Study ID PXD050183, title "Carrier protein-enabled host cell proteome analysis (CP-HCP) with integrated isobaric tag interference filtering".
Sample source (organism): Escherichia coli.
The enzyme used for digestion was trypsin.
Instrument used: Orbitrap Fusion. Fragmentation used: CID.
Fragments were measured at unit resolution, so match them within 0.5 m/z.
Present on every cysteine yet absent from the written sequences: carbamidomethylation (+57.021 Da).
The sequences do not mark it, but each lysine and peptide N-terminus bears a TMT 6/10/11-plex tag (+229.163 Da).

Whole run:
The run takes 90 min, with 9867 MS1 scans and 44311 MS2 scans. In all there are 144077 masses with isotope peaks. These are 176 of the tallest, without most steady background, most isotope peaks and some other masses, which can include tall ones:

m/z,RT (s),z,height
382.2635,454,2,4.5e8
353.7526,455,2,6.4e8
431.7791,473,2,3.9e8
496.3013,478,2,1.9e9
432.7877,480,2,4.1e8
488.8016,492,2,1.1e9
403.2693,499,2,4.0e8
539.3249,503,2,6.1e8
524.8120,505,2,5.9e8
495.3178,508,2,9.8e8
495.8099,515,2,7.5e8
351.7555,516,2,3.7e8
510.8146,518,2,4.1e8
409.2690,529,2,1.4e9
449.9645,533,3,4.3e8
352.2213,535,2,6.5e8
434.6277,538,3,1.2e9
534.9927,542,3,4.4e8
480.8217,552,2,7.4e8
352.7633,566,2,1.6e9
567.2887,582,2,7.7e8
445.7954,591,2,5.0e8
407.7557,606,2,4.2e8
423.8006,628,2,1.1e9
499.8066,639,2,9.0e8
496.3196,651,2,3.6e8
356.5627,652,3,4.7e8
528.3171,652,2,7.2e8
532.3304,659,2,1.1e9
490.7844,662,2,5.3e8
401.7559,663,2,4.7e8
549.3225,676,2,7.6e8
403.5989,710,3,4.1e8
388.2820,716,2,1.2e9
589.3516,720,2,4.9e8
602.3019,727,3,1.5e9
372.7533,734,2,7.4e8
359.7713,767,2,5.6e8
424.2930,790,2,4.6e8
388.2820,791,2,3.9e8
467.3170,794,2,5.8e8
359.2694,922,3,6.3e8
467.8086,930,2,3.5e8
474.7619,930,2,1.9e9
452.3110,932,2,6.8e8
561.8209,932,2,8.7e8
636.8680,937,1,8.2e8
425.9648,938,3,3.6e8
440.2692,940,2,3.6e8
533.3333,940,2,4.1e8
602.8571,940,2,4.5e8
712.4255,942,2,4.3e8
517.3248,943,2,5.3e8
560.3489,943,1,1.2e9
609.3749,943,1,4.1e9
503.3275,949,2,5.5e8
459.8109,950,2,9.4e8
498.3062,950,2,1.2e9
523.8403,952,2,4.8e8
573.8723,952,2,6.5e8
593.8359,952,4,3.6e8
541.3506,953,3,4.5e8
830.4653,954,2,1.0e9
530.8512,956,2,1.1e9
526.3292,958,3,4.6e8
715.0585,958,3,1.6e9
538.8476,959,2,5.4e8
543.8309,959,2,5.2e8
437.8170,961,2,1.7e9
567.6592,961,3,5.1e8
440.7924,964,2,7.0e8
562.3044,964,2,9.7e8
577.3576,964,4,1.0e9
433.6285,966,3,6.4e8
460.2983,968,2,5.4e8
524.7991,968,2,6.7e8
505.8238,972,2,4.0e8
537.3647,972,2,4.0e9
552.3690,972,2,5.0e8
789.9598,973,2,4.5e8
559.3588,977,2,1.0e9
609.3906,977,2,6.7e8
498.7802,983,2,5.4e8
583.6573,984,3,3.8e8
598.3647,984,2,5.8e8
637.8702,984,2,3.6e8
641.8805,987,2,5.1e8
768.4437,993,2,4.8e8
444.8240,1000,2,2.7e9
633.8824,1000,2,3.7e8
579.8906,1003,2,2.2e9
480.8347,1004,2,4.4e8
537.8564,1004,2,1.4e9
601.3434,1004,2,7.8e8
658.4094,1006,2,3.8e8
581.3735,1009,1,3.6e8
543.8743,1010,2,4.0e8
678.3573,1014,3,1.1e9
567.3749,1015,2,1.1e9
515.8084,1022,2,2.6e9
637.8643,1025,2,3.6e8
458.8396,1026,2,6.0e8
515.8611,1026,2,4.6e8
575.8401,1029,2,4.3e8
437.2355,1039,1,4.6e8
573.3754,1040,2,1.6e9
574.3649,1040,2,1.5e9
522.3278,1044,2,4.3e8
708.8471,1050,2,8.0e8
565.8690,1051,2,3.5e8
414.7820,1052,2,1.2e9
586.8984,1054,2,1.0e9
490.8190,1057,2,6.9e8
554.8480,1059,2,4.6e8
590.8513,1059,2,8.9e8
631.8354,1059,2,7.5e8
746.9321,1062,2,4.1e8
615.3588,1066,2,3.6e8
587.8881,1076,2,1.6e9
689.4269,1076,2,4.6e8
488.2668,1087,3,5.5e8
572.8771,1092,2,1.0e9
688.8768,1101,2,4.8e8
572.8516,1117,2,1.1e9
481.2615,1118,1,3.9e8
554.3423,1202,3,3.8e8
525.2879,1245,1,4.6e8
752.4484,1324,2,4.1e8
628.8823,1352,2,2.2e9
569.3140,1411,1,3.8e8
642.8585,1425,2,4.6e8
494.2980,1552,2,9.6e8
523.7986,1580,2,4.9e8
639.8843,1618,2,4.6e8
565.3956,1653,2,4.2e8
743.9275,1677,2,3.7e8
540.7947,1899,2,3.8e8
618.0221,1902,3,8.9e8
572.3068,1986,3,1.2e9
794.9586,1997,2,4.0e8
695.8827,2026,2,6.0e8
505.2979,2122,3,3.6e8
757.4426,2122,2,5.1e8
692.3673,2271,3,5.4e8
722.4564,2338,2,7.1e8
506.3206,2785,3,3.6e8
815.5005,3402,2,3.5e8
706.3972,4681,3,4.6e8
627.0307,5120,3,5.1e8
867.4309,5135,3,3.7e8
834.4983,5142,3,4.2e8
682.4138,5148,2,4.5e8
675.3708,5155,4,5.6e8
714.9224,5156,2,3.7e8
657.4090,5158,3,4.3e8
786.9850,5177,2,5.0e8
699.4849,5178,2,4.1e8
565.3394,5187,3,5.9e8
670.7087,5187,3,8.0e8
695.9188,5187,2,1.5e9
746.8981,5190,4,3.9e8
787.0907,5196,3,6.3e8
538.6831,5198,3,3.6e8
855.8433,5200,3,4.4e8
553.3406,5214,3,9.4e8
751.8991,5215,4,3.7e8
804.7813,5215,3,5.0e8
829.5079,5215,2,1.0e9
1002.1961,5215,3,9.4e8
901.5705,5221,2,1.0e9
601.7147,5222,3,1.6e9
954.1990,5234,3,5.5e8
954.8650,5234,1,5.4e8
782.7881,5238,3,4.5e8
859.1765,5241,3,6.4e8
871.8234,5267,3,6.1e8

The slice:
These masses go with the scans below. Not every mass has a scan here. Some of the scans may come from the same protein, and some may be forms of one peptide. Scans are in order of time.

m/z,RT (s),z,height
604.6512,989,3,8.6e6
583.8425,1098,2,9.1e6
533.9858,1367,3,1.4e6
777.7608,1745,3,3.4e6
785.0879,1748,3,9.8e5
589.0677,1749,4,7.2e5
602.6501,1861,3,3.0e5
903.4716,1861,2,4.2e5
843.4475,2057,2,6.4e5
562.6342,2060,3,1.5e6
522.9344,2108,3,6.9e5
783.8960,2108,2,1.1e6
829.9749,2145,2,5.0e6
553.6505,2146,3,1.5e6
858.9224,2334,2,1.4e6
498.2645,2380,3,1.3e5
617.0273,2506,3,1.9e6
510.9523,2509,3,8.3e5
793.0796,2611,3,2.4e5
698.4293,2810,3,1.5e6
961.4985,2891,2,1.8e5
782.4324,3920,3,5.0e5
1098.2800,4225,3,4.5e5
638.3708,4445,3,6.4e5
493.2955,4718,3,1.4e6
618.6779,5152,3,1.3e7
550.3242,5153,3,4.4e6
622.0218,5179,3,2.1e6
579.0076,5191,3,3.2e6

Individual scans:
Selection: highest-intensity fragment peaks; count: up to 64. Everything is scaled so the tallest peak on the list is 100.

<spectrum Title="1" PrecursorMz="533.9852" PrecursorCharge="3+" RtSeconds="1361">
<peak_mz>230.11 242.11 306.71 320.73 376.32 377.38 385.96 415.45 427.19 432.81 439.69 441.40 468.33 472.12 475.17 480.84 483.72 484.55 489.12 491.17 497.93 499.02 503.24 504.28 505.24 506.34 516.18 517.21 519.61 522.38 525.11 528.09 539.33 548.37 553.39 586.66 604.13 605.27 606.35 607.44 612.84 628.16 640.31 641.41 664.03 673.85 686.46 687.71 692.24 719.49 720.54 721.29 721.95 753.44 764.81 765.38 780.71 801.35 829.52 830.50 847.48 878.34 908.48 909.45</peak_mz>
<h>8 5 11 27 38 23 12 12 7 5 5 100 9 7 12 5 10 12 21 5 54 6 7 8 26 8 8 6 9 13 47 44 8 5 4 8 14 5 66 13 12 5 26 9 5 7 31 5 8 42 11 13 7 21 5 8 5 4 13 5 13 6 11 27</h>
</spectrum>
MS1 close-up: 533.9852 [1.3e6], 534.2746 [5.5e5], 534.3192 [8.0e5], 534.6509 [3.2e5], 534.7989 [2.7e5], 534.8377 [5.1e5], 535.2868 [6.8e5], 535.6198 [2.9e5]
Assignment: CLHLQLTEK [0.99]
From: Transcriptional repressor MprA (mprA, P0ACS1)
Peak identities:
376.32 → y1
505.24 → y2
606.35 → y3
719.49 → y4
847.48 → y5
480.84 → y6(2+)
503.24 → b2
640.31 → b3
320.73 → b3(2+)
753.44 → b4
441.40 → b5(2+)
497.93 → b6(2+)
548.37 → b7(2+)
612.84 → b8(2+)
829.52 → y5-H2O
539.33 → b7-H2O(2+)
475.17 → a2
528.09 → p-H2O(3+)
506.34 → y2 iso1
607.44 → y3 iso1
641.41 → b3 iso1
720.54 → y4 iso1

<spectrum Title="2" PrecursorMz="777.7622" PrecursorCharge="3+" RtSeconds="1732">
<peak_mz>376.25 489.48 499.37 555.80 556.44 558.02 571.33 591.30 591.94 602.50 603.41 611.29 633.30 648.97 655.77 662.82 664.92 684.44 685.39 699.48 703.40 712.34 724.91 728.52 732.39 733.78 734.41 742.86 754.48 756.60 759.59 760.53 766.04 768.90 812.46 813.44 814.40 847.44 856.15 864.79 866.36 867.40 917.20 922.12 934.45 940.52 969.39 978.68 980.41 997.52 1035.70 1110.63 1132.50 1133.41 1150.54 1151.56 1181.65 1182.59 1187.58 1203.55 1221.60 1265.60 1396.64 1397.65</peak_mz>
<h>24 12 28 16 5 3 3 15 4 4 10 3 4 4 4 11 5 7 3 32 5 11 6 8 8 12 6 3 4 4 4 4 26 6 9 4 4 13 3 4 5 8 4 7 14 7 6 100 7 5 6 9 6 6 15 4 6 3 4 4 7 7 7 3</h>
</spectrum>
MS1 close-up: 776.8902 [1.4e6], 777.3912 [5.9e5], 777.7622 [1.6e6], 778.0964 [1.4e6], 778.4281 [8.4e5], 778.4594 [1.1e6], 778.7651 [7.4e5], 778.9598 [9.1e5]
Assignment: AAAQLQQGLADTSDENLK [0.99]
From: Ancillary SecYEG translocon subunit (yfgM, P76576)
Peak identities:
376.25 → y1
489.48 → y2
603.41 → y3
732.39 → y4
847.44 → y5
934.45 → y6
1150.54 → y8
1221.60 → y9
611.29 → y9(2+)
760.53 → y12(2+)
571.33 → b4
684.44 → b5
812.46 → b6
940.52 → b7
997.52 → b8
499.37 → b8(2+)
1110.63 → b9
555.80 → b9(2+)
1181.65 → b10
591.30 → b10(2+)
648.97 → b11(2+)
699.48 → b12(2+)
742.86 → b13(2+)
922.12 → b16(2+)
978.68 → b17(2+)
1132.50 → y8-H2O
1203.55 → y9-H2O
733.78 → b13-H2O(2+)
685.39 → b5 iso1
813.44 → b6 iso1
1151.56 → y8 iso1
1182.59 → b10 iso1

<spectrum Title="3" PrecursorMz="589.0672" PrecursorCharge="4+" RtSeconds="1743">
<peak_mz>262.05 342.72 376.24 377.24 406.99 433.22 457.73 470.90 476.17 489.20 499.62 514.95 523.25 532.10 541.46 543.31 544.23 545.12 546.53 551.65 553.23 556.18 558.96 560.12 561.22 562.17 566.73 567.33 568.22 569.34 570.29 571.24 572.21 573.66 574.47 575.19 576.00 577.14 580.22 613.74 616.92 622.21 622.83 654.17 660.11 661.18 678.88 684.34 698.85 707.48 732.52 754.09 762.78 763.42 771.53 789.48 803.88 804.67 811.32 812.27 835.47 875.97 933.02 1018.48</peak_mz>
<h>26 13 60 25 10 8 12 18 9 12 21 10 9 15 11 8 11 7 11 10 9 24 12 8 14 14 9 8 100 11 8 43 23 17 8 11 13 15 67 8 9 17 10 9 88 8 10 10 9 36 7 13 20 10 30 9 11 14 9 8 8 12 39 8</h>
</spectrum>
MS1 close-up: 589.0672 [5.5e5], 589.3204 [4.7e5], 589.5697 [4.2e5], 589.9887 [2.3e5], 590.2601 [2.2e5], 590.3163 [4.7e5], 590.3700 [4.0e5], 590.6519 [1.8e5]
Compared with scan 2, this peptide measures about 21.97 Da heavier. Shared peaks include that scan's b4, b5, y1, y2 and y4. Shifted by that mass, divided by the ion's charge: scan 2's b11(2+) to 660.11, b13(2+) to 754.09, b16(2+) to 933.02, y9(2+) to 622.21, y12(2+) to 771.53.
Assignment: AAAQLQQGLADTSDENLK + a sodium ion in place of a proton (+21.982 Da) (site open) [0.90]
From: Ancillary SecYEG translocon subunit (yfgM, P76576)
Peak identities:
376.24 → y1
489.20 → y2
732.52 → y4
622.21 → y9(2+)
678.88 → y10(2+)
707.48 → y11(2+)
771.53 → y12(2+)
835.47 → y13(2+)
571.24 → b4
684.34 → b5
660.11 → b11(2+)
754.09 → b13(2+)
811.32 → b14(2+)
875.97 → b15(2+)
933.02 → b16(2+)
543.31 → a4

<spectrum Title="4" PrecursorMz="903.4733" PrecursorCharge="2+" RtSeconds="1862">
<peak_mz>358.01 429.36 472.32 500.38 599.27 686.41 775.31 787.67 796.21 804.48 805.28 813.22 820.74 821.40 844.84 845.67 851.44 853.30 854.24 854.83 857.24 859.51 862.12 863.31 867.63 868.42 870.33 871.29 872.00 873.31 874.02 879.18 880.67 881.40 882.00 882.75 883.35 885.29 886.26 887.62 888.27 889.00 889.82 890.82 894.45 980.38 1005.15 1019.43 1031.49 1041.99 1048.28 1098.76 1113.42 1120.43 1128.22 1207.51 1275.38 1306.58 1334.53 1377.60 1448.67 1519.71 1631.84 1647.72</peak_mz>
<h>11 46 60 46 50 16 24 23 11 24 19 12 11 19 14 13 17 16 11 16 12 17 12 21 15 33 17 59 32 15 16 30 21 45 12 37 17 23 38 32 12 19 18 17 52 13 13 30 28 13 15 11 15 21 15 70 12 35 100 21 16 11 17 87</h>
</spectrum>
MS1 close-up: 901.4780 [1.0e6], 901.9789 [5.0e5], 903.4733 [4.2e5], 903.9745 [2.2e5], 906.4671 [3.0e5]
Assignment: GAAAVSTDEMGDIIAR [0.99]
From: 3-isopropylmalate dehydrogenase (leuB, Q8X9Z9)
Peak identities:
472.32 → y4
775.31 → y7
1019.43 → y9
1120.43 → y10
1207.51 → y11
1306.58 → y12
1377.60 → y13
1448.67 → y14
1519.71 → y15
429.36 → b3
500.38 → b4
599.27 → b5
686.41 → b6
1031.49 → b9
1334.53 → b12
1631.84 → b15
894.45 → p-H2O(2+)

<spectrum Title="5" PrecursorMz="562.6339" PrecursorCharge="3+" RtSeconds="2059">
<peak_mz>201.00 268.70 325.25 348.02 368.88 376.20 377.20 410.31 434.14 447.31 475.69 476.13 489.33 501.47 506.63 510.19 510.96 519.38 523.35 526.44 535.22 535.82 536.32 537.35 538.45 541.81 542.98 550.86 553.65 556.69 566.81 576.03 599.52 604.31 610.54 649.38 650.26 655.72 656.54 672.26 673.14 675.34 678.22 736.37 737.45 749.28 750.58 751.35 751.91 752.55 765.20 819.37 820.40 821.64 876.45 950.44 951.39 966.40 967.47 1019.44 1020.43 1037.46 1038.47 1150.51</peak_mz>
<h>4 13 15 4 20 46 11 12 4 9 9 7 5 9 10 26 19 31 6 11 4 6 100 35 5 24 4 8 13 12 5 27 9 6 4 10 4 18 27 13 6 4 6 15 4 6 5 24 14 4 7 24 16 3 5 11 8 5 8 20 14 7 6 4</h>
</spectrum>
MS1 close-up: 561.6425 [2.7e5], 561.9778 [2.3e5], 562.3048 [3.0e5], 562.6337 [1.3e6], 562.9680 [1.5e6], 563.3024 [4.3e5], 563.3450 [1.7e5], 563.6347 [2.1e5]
Assignment: AQAGDFMSLCK [0.99]
From: Uroporphyrinogen decarboxylase (hemE, Q8X6X5)
Peak identities:
376.20 → y1
536.32 → y2
268.70 → y2(2+)
649.38 → y3
325.25 → y3(2+)
736.37 → y4
368.88 → y4(2+)
434.14 → y5(2+)
672.26 → b5
819.37 → b6
410.31 → b6(2+)
950.44 → b7
475.69 → b7(2+)
1037.46 → b8
519.38 → b8(2+)
1150.51 → b9
576.03 → b9(2+)
655.72 → b10(2+)
1019.44 → b8-H2O
510.19 → b8-H2O(2+)
566.81 → b9-H2O(2+)
377.20 → y1 iso1
537.35 → y2 iso1
650.26 → y3 iso1
673.14 → b5 iso1
737.45 → y4 iso1
820.40 → b6 iso1
951.39 → b7 iso1
1020.43 → b8-H2O iso1
1038.47 → b8 iso1

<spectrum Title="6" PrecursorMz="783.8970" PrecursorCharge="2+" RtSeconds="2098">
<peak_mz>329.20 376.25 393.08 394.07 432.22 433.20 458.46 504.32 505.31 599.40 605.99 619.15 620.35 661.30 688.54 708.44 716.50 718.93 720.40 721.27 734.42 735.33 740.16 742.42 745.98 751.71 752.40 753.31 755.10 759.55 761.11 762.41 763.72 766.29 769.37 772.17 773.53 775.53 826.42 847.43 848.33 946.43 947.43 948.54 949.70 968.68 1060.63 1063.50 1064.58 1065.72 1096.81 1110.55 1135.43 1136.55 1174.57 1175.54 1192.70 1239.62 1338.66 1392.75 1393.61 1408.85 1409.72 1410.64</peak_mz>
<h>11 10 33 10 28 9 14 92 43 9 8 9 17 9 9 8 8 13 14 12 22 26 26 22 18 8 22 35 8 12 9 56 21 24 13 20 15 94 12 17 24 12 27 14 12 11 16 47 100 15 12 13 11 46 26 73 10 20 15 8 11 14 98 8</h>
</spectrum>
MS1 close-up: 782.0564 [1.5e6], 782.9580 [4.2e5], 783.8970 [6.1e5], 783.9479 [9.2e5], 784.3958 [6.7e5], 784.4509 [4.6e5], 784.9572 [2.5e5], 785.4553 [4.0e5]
Assignment: SDTQWVIDSMR [0.98]
From: Galactose/methyl galactoside import ATP-binding protein MglA (mglA, P0AAG8)
Peak identities:
393.08 → y3
720.40 → y6
1135.43 → y9
432.22 → b2
661.30 → b4
847.43 → b5
946.43 → b6
1174.57 → b8
1392.75 → b10
394.07 → y3 iso1
433.20 → b2 iso1

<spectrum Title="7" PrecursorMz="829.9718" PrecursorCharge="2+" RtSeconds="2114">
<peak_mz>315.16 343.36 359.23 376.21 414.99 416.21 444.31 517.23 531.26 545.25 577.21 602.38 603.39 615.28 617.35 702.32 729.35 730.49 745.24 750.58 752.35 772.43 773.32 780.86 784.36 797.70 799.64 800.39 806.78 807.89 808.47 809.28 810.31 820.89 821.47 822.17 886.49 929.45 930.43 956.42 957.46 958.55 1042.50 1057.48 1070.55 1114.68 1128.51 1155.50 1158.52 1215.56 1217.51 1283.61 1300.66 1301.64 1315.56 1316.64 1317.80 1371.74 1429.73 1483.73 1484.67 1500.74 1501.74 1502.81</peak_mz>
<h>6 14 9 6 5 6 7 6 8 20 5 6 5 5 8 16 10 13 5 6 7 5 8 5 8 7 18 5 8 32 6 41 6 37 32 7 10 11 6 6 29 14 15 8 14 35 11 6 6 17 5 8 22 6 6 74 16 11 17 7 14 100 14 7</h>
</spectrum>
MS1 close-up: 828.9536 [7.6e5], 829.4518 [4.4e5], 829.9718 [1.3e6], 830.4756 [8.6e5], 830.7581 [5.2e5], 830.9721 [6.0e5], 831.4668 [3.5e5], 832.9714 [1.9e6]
Assignment: ITGNNVEITEALR [0.99]
From: Ribosome hibernation promoting factor (hpf, P0AFX2)
Peak identities:
359.23 → y3
702.32 → y6
1158.52 → y10
1215.56 → y11
1316.64 → y12
444.31 → b2
615.28 → b4
729.35 → b5
957.46 → b7
1070.55 → b8
1300.66 → b10
1371.74 → b11
1484.67 → b12
1283.61 → b10-NH3
315.16 → a1
929.45 → a7
820.89 → p-H2O(2+)
958.55 → b7 iso1
1301.64 → b10 iso1
1317.80 → y12 iso1

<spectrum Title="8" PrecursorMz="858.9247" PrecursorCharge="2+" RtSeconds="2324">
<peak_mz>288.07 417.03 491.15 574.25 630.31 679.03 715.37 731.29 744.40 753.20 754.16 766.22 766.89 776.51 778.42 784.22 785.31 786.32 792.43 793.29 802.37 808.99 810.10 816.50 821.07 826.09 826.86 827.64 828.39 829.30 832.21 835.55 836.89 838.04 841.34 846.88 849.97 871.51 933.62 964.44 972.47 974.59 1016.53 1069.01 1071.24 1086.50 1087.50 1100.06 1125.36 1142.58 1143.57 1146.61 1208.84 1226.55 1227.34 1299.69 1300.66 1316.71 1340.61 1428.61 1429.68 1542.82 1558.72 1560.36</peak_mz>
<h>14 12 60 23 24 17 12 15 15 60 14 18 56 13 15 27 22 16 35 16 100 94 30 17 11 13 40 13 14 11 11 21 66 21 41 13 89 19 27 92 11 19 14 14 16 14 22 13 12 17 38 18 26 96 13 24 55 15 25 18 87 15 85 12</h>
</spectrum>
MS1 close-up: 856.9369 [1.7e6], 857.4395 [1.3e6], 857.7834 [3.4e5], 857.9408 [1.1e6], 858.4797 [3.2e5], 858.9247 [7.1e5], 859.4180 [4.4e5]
Assignment: FGGTSVADFDAMNR [0.99]
From: Lysine-sensitive aspartokinase 3 (lysC, P08660)
Peak identities:
491.15 → y4
753.20 → y6
1125.36 → y10
1226.55 → y11
1340.61 → y13
778.42 → b6
964.44 → b8
1428.61 → b12
574.25 → b4-H2O
849.97 → p-H2O(2+)
754.16 → y6 iso1

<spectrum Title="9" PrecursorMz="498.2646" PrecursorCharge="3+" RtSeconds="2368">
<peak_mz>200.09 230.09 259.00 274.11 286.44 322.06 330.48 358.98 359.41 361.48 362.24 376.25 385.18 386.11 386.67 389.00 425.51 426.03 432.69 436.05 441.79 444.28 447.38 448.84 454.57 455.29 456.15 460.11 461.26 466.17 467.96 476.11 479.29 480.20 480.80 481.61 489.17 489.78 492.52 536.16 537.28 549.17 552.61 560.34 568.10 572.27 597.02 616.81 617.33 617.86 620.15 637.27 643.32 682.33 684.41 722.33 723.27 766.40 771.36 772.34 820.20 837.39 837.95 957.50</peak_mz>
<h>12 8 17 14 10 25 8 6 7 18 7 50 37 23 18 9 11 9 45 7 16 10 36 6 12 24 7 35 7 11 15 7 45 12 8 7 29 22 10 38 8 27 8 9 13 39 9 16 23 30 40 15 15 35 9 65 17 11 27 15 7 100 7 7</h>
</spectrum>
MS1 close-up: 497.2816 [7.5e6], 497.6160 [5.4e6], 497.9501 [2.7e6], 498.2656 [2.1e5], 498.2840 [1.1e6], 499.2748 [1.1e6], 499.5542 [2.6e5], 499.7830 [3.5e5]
Assignment: DVQAQWFDVR [0.99]
From: Lysine-sensitive aspartokinase 3 (lysC, P08660)
Peak identities:
274.11 → y2
389.00 → y3
536.16 → y4
722.33 → y5
444.28 → b2
572.27 → b3
643.32 → b4
771.36 → b5
386.67 → b5(2+)
957.50 → b6
479.29 → b6(2+)
552.61 → b7(2+)
426.03 → y6(2+) or b2-H2O
492.52 → p-H2O(3+)
537.28 → y4 iso1
723.27 → y5 iso1
772.34 → b5 iso1

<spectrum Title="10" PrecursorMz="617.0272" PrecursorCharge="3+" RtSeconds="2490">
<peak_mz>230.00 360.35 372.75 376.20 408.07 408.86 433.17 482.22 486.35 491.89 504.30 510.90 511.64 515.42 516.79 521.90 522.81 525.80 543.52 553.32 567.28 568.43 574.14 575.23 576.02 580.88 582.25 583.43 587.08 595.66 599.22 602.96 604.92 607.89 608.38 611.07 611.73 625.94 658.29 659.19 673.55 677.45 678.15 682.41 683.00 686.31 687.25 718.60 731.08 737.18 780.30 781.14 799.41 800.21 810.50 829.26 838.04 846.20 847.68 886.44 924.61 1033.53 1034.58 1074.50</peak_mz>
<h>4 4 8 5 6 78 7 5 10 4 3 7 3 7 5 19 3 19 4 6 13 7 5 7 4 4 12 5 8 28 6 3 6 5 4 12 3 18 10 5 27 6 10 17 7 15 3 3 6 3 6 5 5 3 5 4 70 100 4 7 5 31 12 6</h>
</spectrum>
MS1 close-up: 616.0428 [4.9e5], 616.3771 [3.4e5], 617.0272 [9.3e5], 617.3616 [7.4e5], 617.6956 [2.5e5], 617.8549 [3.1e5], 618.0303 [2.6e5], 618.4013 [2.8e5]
Assignment: KNDFSISLPVDR [0.99]
From: Chromosome partition protein MukF (mukF, Q8XDG2)
Peak identities:
486.35 → y4
599.22 → y5
686.31 → y6
886.44 → y8
1033.53 → y9
408.86 → b3(2+)
482.22 → b4(2+)
525.80 → b5(2+)
625.94 → b7(2+)
682.41 → b8(2+)
838.04 → b11(2+)
582.25 → b6(2+) or y5-NH3
673.55 → b8-H2O(2+) or a2
611.07 → p-H2O(3+)
687.25 → y6 iso1
1034.58 → y9 iso1

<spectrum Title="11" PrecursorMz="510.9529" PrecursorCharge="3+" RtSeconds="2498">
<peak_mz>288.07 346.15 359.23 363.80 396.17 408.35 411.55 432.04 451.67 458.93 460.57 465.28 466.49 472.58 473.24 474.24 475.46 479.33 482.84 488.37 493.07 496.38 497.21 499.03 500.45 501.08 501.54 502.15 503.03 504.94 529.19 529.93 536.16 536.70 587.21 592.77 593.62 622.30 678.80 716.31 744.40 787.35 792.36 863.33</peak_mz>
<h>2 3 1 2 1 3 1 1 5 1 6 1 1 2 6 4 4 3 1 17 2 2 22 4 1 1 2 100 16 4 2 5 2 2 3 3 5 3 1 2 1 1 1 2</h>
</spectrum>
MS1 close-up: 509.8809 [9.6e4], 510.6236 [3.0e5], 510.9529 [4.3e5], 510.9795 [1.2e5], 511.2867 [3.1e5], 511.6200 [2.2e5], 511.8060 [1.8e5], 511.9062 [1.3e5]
Assignment: DNATLAELDALR [0.99]
From: Gamma-glutamylcyclotransferase family protein YtfP (ytfP, P0AE50)
Peak identities:
587.21 → y5
536.70 → y10(2+)
408.35 → b6(2+)
622.30 → b10(2+)
502.15 → a3

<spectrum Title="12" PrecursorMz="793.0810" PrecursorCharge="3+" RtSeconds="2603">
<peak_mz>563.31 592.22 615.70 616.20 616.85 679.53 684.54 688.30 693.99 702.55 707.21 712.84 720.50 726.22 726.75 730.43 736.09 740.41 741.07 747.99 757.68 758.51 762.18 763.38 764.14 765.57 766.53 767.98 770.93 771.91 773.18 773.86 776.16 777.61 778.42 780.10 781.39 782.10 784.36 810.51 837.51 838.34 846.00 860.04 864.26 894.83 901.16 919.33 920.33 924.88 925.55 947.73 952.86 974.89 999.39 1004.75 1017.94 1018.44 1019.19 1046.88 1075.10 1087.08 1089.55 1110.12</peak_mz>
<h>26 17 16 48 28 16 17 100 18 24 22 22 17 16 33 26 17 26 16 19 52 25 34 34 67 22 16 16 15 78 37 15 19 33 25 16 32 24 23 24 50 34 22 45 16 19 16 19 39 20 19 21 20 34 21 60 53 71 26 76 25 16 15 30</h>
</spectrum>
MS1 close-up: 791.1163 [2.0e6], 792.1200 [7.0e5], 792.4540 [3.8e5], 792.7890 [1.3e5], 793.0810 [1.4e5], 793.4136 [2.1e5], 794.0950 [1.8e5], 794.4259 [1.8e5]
Assignment: no confident match

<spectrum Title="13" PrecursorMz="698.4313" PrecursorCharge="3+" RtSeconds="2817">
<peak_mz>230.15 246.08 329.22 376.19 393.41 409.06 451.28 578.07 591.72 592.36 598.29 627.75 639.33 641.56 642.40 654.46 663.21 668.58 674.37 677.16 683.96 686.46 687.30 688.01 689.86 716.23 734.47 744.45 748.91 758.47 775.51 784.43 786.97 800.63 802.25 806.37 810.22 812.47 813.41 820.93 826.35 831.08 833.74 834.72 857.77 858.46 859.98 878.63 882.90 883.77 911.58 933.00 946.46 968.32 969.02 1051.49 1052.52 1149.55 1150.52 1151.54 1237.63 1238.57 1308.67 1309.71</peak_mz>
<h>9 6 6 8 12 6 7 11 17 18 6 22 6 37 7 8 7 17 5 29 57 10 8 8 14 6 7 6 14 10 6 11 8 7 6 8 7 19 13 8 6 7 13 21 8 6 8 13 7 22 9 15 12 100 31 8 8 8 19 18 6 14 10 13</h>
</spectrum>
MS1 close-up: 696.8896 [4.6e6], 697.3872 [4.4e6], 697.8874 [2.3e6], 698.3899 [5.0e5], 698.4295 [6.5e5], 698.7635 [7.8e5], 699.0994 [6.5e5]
Assignment: VVKPGGWVITATPGPR [0.99]
From: 23S rRNA (guanine(745)-N(1))-methyltransferase (rlmA, P36999)
Peak identities:
598.29 → y6
812.47 → y8
578.07 → y11(2+)
1308.67 → y13
833.74 → y14(2+)
393.41 → b3(2+)
592.36 → b7(2+)
641.56 → b8(2+)
748.91 → b10(2+)
784.43 → b11(2+)
834.72 → b12(2+)
911.58 → y9 or b14(2+)

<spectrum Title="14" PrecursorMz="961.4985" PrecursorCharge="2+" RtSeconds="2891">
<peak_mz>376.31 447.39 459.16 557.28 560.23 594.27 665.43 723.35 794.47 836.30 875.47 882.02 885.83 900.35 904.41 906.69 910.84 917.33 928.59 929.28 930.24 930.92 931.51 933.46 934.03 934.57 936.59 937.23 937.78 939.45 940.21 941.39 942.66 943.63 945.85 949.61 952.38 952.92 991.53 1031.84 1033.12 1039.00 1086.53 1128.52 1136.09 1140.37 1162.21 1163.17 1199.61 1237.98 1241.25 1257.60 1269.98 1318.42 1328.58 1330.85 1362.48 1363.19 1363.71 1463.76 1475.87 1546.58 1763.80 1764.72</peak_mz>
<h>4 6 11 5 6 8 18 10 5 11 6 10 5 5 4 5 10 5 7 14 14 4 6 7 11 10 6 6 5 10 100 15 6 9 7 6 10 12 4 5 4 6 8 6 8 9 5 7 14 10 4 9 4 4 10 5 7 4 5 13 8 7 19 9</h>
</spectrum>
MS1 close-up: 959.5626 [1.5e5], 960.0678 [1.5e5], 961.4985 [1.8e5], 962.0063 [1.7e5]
Assignment: NDTYLEYEAFAK [0.90]
From: Nucleoside-specific channel-forming protein Tsx (tsx, P0A928)
Peak identities:
376.31 → y1
447.39 → y2
594.27 → y3
665.43 → y4
794.47 → y5
1086.53 → y7
1199.61 → y8
1463.76 → y10
459.16 → b2
560.23 → b3
723.35 → b4
836.30 → b5
1128.52 → b7
1257.60 → b8
1328.58 → b9
1475.87 → b10
1546.58 → b11
939.45 → y6-H2O
952.38 → p-H2O(2+)

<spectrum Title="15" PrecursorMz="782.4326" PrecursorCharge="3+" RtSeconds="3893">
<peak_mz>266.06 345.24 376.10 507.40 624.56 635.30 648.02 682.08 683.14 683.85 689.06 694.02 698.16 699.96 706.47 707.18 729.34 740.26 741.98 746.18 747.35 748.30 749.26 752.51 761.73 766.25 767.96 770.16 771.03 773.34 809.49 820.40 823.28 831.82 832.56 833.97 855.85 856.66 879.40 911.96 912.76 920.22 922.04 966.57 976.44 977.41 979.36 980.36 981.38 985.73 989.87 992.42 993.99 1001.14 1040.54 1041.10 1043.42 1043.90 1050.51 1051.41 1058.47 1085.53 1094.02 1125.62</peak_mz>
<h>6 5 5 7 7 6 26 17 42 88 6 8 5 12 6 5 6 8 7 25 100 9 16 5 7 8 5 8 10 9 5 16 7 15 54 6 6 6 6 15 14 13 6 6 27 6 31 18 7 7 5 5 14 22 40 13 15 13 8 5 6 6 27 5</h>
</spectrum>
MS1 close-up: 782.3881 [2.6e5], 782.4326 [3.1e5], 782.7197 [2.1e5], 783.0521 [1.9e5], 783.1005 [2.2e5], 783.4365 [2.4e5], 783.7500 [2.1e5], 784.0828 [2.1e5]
Assignment: DVRPPAELISSMNAQMK [0.90]
From: Protein QmcA (qmcA, P0AA55)
Peak identities:
507.40 → y2
635.30 → y3
706.47 → y4
1125.62 → y8
1001.14 → y16(2+)
345.24 → b1
698.16 → b11(2+)
920.22 → b15(2+)
985.73 → b16(2+)
820.40 → y5 or b13(2+)
976.44 → b7-H2O or b16-H2O(2+)

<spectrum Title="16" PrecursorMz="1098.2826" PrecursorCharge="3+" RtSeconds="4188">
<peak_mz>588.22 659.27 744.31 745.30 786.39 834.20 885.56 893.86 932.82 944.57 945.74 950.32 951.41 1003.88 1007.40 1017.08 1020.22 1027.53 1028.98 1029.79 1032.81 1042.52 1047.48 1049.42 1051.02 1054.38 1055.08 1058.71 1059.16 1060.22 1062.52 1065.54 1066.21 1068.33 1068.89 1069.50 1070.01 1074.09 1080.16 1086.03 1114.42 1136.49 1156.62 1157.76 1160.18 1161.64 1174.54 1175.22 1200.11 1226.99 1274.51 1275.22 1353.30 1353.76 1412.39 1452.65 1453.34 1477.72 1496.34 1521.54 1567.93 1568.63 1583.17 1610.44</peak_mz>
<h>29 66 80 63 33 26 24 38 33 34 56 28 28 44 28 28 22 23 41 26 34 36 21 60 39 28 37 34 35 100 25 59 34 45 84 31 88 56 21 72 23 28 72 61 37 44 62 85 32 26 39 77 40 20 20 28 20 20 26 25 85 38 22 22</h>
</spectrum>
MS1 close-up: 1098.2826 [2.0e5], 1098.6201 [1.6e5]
Assignment: SASLAYQN[+0.9840]AVTAVSEGKPDSIPAAEK [0.65] or SASLAYQ[+0.9840]NAVTAVSEGKPDSIPAAEK [0.20] or SASLAYQNAVTAVSEGKPDSIPAAEK as its M+1 isotope [0.05]
Either deamidation, or the instrument picked a heavier isotope.
From: Ancillary SecYEG translocon subunit (yfgM, P76576)
Peak identities (best match):
744.31 → y5
944.57 → y7
1156.62 → y9
893.86 → y13(2+)
1114.42 → y18(2+)
1353.30 → y22(2+)
1453.34 → y24(2+)
588.22 → b4
659.27 → b5
950.32 → b7
1065.54 → b8
1136.49 → b9
1068.89 → b17(2+)
1175.22 → b19(2+)
1275.22 → b21(2+)
1047.48 → b8-H2O
1157.76 → y9 iso1

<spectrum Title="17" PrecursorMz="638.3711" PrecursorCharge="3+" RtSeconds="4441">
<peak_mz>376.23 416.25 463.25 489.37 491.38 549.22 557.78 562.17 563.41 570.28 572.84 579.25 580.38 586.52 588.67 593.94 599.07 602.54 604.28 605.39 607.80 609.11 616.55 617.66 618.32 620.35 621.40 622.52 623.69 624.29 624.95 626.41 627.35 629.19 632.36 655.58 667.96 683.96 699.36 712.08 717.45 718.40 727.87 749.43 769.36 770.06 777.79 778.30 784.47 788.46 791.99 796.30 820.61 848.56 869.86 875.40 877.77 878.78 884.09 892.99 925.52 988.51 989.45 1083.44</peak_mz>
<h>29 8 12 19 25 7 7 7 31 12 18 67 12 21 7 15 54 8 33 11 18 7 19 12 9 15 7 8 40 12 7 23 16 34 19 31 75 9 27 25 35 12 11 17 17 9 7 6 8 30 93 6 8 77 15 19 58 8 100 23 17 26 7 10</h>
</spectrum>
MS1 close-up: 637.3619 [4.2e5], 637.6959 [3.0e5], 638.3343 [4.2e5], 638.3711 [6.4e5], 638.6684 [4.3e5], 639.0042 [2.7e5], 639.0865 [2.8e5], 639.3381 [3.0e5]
Assignment: YADPQALHALLDK [0.99]
From: Uroporphyrinogen decarboxylase (hemE, Q8X6X5)
Peak identities:
376.23 → y1
491.38 → y2
604.28 → y3
717.45 → y4
788.46 → y5
925.52 → y6
463.25 → y6(2+)
667.96 → y10(2+)
579.25 → b3
875.40 → b6
988.51 → b7
563.41 → b8(2+)
599.07 → b9(2+)
655.58 → b10(2+)
712.08 → b11(2+)
769.36 → b12(2+)
632.36 → p-H2O(3+)
580.38 → b3 iso1
605.39 → y3 iso1
718.40 → y4 iso1
989.45 → b7 iso1

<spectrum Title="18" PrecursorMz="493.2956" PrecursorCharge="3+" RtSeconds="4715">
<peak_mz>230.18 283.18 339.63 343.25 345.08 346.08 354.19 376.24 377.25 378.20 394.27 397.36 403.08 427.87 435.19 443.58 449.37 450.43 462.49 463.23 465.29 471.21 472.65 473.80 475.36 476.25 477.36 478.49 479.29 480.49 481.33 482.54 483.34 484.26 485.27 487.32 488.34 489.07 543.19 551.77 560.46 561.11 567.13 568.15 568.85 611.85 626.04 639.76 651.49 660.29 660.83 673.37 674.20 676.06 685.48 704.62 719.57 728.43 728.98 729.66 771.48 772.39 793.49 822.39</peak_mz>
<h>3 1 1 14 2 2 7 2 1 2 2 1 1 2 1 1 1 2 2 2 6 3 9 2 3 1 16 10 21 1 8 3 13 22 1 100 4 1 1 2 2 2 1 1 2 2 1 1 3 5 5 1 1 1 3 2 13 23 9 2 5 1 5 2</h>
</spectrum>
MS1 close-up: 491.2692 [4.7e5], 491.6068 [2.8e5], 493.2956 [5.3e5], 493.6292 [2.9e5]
Assignment: unknown

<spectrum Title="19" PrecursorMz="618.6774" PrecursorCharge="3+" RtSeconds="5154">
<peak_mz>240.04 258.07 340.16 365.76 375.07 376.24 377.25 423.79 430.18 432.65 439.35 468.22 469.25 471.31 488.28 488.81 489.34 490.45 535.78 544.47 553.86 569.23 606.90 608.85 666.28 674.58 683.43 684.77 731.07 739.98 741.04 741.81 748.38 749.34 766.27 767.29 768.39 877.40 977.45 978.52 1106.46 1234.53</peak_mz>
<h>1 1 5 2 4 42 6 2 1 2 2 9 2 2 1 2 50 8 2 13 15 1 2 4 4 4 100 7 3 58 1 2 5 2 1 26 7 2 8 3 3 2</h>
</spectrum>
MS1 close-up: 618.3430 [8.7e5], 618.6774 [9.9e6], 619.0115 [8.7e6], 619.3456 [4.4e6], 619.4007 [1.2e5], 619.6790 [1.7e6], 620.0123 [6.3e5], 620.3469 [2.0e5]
Assignment: DSSFTPIEQMLK [0.99]
From: Transcriptional repressor MprA (mprA, P0ACS1)
Peak identities:
376.24 → y1
489.34 → y2
748.38 → y4
877.40 → y5
439.35 → y5(2+)
544.47 → y7(2+)
666.28 → b4
767.29 → b5
977.45 → b7
1106.46 → b8
553.86 → b8(2+)
1234.53 → b9
683.43 → b10(2+)
739.98 → b11(2+)
608.85 → b9-H2O(2+)
377.25 → y1 iso1
490.45 → y2 iso1
768.39 → b5 iso1
978.52 → b7 iso1

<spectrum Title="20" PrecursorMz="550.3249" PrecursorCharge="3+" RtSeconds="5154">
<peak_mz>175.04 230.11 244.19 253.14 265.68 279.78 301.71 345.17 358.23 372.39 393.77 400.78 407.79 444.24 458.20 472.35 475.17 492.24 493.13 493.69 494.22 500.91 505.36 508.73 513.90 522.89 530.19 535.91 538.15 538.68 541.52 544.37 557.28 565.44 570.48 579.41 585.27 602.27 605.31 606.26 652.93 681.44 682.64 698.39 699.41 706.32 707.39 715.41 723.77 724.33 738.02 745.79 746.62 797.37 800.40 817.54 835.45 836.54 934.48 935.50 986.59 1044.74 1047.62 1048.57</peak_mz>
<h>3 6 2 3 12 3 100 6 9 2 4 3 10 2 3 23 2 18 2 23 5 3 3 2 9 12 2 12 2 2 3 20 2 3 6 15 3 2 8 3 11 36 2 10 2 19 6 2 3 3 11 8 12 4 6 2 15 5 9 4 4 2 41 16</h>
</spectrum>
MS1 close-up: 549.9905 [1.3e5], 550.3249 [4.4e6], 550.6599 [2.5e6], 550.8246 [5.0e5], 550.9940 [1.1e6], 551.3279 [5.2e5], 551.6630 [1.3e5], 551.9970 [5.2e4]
Assignment: RTDIVETLFGIR [0.99]
From: Galactose/methyl galactoside import ATP-binding protein MglA (mglA, P0AAG8)
Peak identities:
175.04 → y1
345.17 → y3
492.24 → y4
605.31 → y5
706.32 → y6
835.45 → y7
934.48 → y8
1047.62 → y9
244.19 → b2(2+)
602.27 → b3
301.71 → b3(2+)
715.41 → b4
407.79 → b5(2+)
472.35 → b6(2+)
522.89 → b7(2+)
579.41 → b8(2+)
652.93 → b9(2+)
681.44 → b10(2+)
738.02 → b11(2+)
585.27 → b3-NH3
698.39 → b4-NH3
797.37 → b5-NH3
513.90 → b7-H2O(2+)
358.23 → a1 or b4(2+)
544.37 → p-H2O(3+)
493.13 → y4 iso1
606.26 → y5 iso1
699.41 → b4-NH3 iso1
707.39 → y6 iso1
836.54 → y7 iso1
935.50 → y8 iso1
1048.57 → y9 iso1

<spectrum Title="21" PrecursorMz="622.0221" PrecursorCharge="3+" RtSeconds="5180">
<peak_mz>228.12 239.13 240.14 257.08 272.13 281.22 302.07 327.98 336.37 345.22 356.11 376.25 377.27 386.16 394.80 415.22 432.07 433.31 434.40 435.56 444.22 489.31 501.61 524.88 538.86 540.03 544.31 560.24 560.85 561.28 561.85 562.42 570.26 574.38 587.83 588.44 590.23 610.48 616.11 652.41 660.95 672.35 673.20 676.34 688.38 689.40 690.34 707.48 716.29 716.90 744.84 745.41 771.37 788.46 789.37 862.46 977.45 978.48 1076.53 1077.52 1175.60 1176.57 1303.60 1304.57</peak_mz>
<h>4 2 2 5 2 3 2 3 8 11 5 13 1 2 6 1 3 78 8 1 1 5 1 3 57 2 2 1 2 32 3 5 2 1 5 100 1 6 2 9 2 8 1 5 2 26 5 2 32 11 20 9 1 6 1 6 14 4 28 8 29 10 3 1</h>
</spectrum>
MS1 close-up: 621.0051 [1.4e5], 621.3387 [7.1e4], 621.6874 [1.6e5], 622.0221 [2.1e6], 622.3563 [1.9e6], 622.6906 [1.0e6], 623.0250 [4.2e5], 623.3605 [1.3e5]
Assignment: EFGLWDVVQQGK [0.99]
From: Autoinducer 2-binding protein LsrB (lsrB, Q8XAY9)
Peak identities:
376.25 → y1
433.31 → y2
561.28 → y3
281.22 → y3(2+)
689.40 → y4
345.22 → y4(2+)
788.46 → y5
394.80 → y5(2+)
676.34 → b4
862.46 → b5
977.45 → b6
1076.53 → b7
538.86 → b7(2+)
1175.60 → b8
588.44 → b8(2+)
1303.60 → b9
652.41 → b9(2+)
716.29 → b10(2+)
744.84 → b11(2+)
544.31 → y3-NH3
672.35 → y4-NH3
377.27 → y1 iso1
434.40 → y2 iso1
673.20 → y4-NH3 iso1
690.34 → y4 iso1
789.37 → y5 iso1
978.48 → b6 iso1
1077.52 → b7 iso1
1176.57 → b8 iso1
1304.57 → b9 iso1

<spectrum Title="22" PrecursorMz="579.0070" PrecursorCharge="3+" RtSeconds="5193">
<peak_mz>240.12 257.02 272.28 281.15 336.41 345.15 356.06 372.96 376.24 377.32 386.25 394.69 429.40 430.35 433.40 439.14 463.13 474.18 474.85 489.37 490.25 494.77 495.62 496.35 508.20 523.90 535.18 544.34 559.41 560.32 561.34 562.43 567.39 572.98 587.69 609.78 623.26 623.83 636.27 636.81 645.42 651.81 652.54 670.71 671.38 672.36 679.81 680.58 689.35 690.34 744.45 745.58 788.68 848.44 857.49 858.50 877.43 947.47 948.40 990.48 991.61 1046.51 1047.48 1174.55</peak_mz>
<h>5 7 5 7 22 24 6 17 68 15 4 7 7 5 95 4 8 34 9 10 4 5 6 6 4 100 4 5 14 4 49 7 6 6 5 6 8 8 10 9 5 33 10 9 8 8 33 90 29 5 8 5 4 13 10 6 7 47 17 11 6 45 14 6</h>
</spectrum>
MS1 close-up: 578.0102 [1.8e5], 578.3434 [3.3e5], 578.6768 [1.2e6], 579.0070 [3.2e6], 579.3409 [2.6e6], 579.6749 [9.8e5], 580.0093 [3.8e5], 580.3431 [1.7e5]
Relative to scan 21, this peptide measures about 129.05 Da lighter. The peaks in common include that scan's y1, y2, y3, y3(2+), y4, y4(2+) and y5(2+). Moved by the same mass, divided by the ion's charge: scan 21's b6 to 848.44 (b5 here), b7 to 947.47 (b6 here), b7(2+) to 474.18 (b6(2+) here), b8 to 1046.51 (b7 here), b8(2+) to 523.90 (b7(2+) here).
Assignment: FGLWDVVQQGK [0.99]
From: Autoinducer 2-binding protein LsrB (lsrB, Q8XAY9)
Peak identities:
376.24 → y1
433.40 → y2
561.34 → y3
281.15 → y3(2+)
689.35 → y4
345.15 → y4(2+)
394.69 → y5(2+)
679.81 → y10(2+)
848.44 → b5
947.47 → b6
474.18 → b6(2+)
1046.51 → b7
523.90 → b7(2+)
1174.55 → b8
680.58 → b10(2+)
544.34 → y3-NH3
672.36 → y4-NH3
651.81 → b9(2+) or y9(2+)
377.32 → y1 iso1
562.43 → y3 iso1
690.34 → y4 iso1
948.40 → b6 iso1
1047.48 → b7 iso1

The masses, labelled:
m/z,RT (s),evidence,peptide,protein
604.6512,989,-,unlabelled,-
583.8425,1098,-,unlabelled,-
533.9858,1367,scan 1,CLHLQLTEK,mprA
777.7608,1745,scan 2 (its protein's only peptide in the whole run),AAAQLQQGLADTSDENLK,yfgM (rests on one peptide)
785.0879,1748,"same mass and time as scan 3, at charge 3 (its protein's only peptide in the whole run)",AAAQLQQGLADTSDENLK + a sodium ion in place of a proton (+21.982 Da) (site open),yfgM (rests on one peptide)
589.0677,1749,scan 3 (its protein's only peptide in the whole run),AAAQLQQGLADTSDENLK + a sodium ion in place of a proton (+21.982 Da) (site open),yfgM (rests on one peptide)
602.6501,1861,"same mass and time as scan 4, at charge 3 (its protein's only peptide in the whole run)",GAAAVSTDEMGDIIAR,leuB (rests on one peptide)
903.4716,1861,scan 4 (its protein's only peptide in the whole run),GAAAVSTDEMGDIIAR,leuB (rests on one peptide)
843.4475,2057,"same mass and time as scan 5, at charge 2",AQAGDFMSLCK,hemE
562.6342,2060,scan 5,AQAGDFMSLCK,hemE
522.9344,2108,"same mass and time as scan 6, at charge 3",SDTQWVIDSMR,mglA
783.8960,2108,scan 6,SDTQWVIDSMR,mglA
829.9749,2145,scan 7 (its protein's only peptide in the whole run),ITGNNVEITEALR,hpf (rests on one peptide)
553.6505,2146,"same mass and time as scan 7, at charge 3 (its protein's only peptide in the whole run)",ITGNNVEITEALR,hpf (rests on one peptide)
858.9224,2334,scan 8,FGGTSVADFDAMNR,lysC
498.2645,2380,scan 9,DVQAQWFDVR,lysC
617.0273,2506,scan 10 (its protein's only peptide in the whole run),KNDFSISLPVDR,mukF (rests on one peptide)
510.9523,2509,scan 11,DNATLAELDALR,ytfP
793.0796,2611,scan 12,unlabelled,-
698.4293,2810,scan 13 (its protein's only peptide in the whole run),VVKPGGWVITATPGPR,rlmA (rests on one peptide)
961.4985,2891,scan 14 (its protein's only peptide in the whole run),NDTYLEYEAFAK,tsx (rests on one peptide)
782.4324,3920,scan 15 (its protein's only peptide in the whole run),DVRPPAELISSMNAQMK,qmcA (rests on one peptide)
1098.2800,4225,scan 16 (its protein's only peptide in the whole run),SASLAYQN[+0.9840]AVTAVSEGKPDSIPAAEK (uncertain),yfgM (rests on one peptide)
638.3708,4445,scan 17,YADPQALHALLDK,hemE
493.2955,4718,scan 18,unlabelled,-
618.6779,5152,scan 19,DSSFTPIEQMLK,mprA
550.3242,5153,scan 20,RTDIVETLFGIR,mglA
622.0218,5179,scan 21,EFGLWDVVQQGK,lsrB
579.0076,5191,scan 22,FGLWDVVQQGK,lsrB

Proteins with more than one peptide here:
- Scans 1 and 19: 2 peptides of Transcriptional repressor MprA (mprA, P0ACS1). These scans cover residues 2-13 and 112-120 of its 176 residues.
- Scans 2, 3 and 16: 2 peptides of Ancillary SecYEG translocon subunit (yfgM, P76576). These scans cover residues 52-77 and 107-124 of its 206 residues.
- Scans 5 and 17: 2 peptides of Uroporphyrinogen decarboxylase (hemE, Q8X6X5). These scans cover residues 41-51 and 172-184 of its 354 residues.
- Scans 6 and 20: 2 peptides of Galactose/methyl galactoside import ATP-binding protein MglA (mglA, P0AAG8). These scans cover residues 302-313 and 384-394 of its 506 residues.
- Scans 8 and 9: 2 peptides of Lysine-sensitive aspartokinase 3 (lysC, P08660). These scans cover residues 9-22 and 134-143 of its 449 residues.
- Scans 21 and 22: 2 peptides of Autoinducer 2-binding protein LsrB (lsrB, Q8XAY9). These scans cover residues 262-273 of its 340 residues.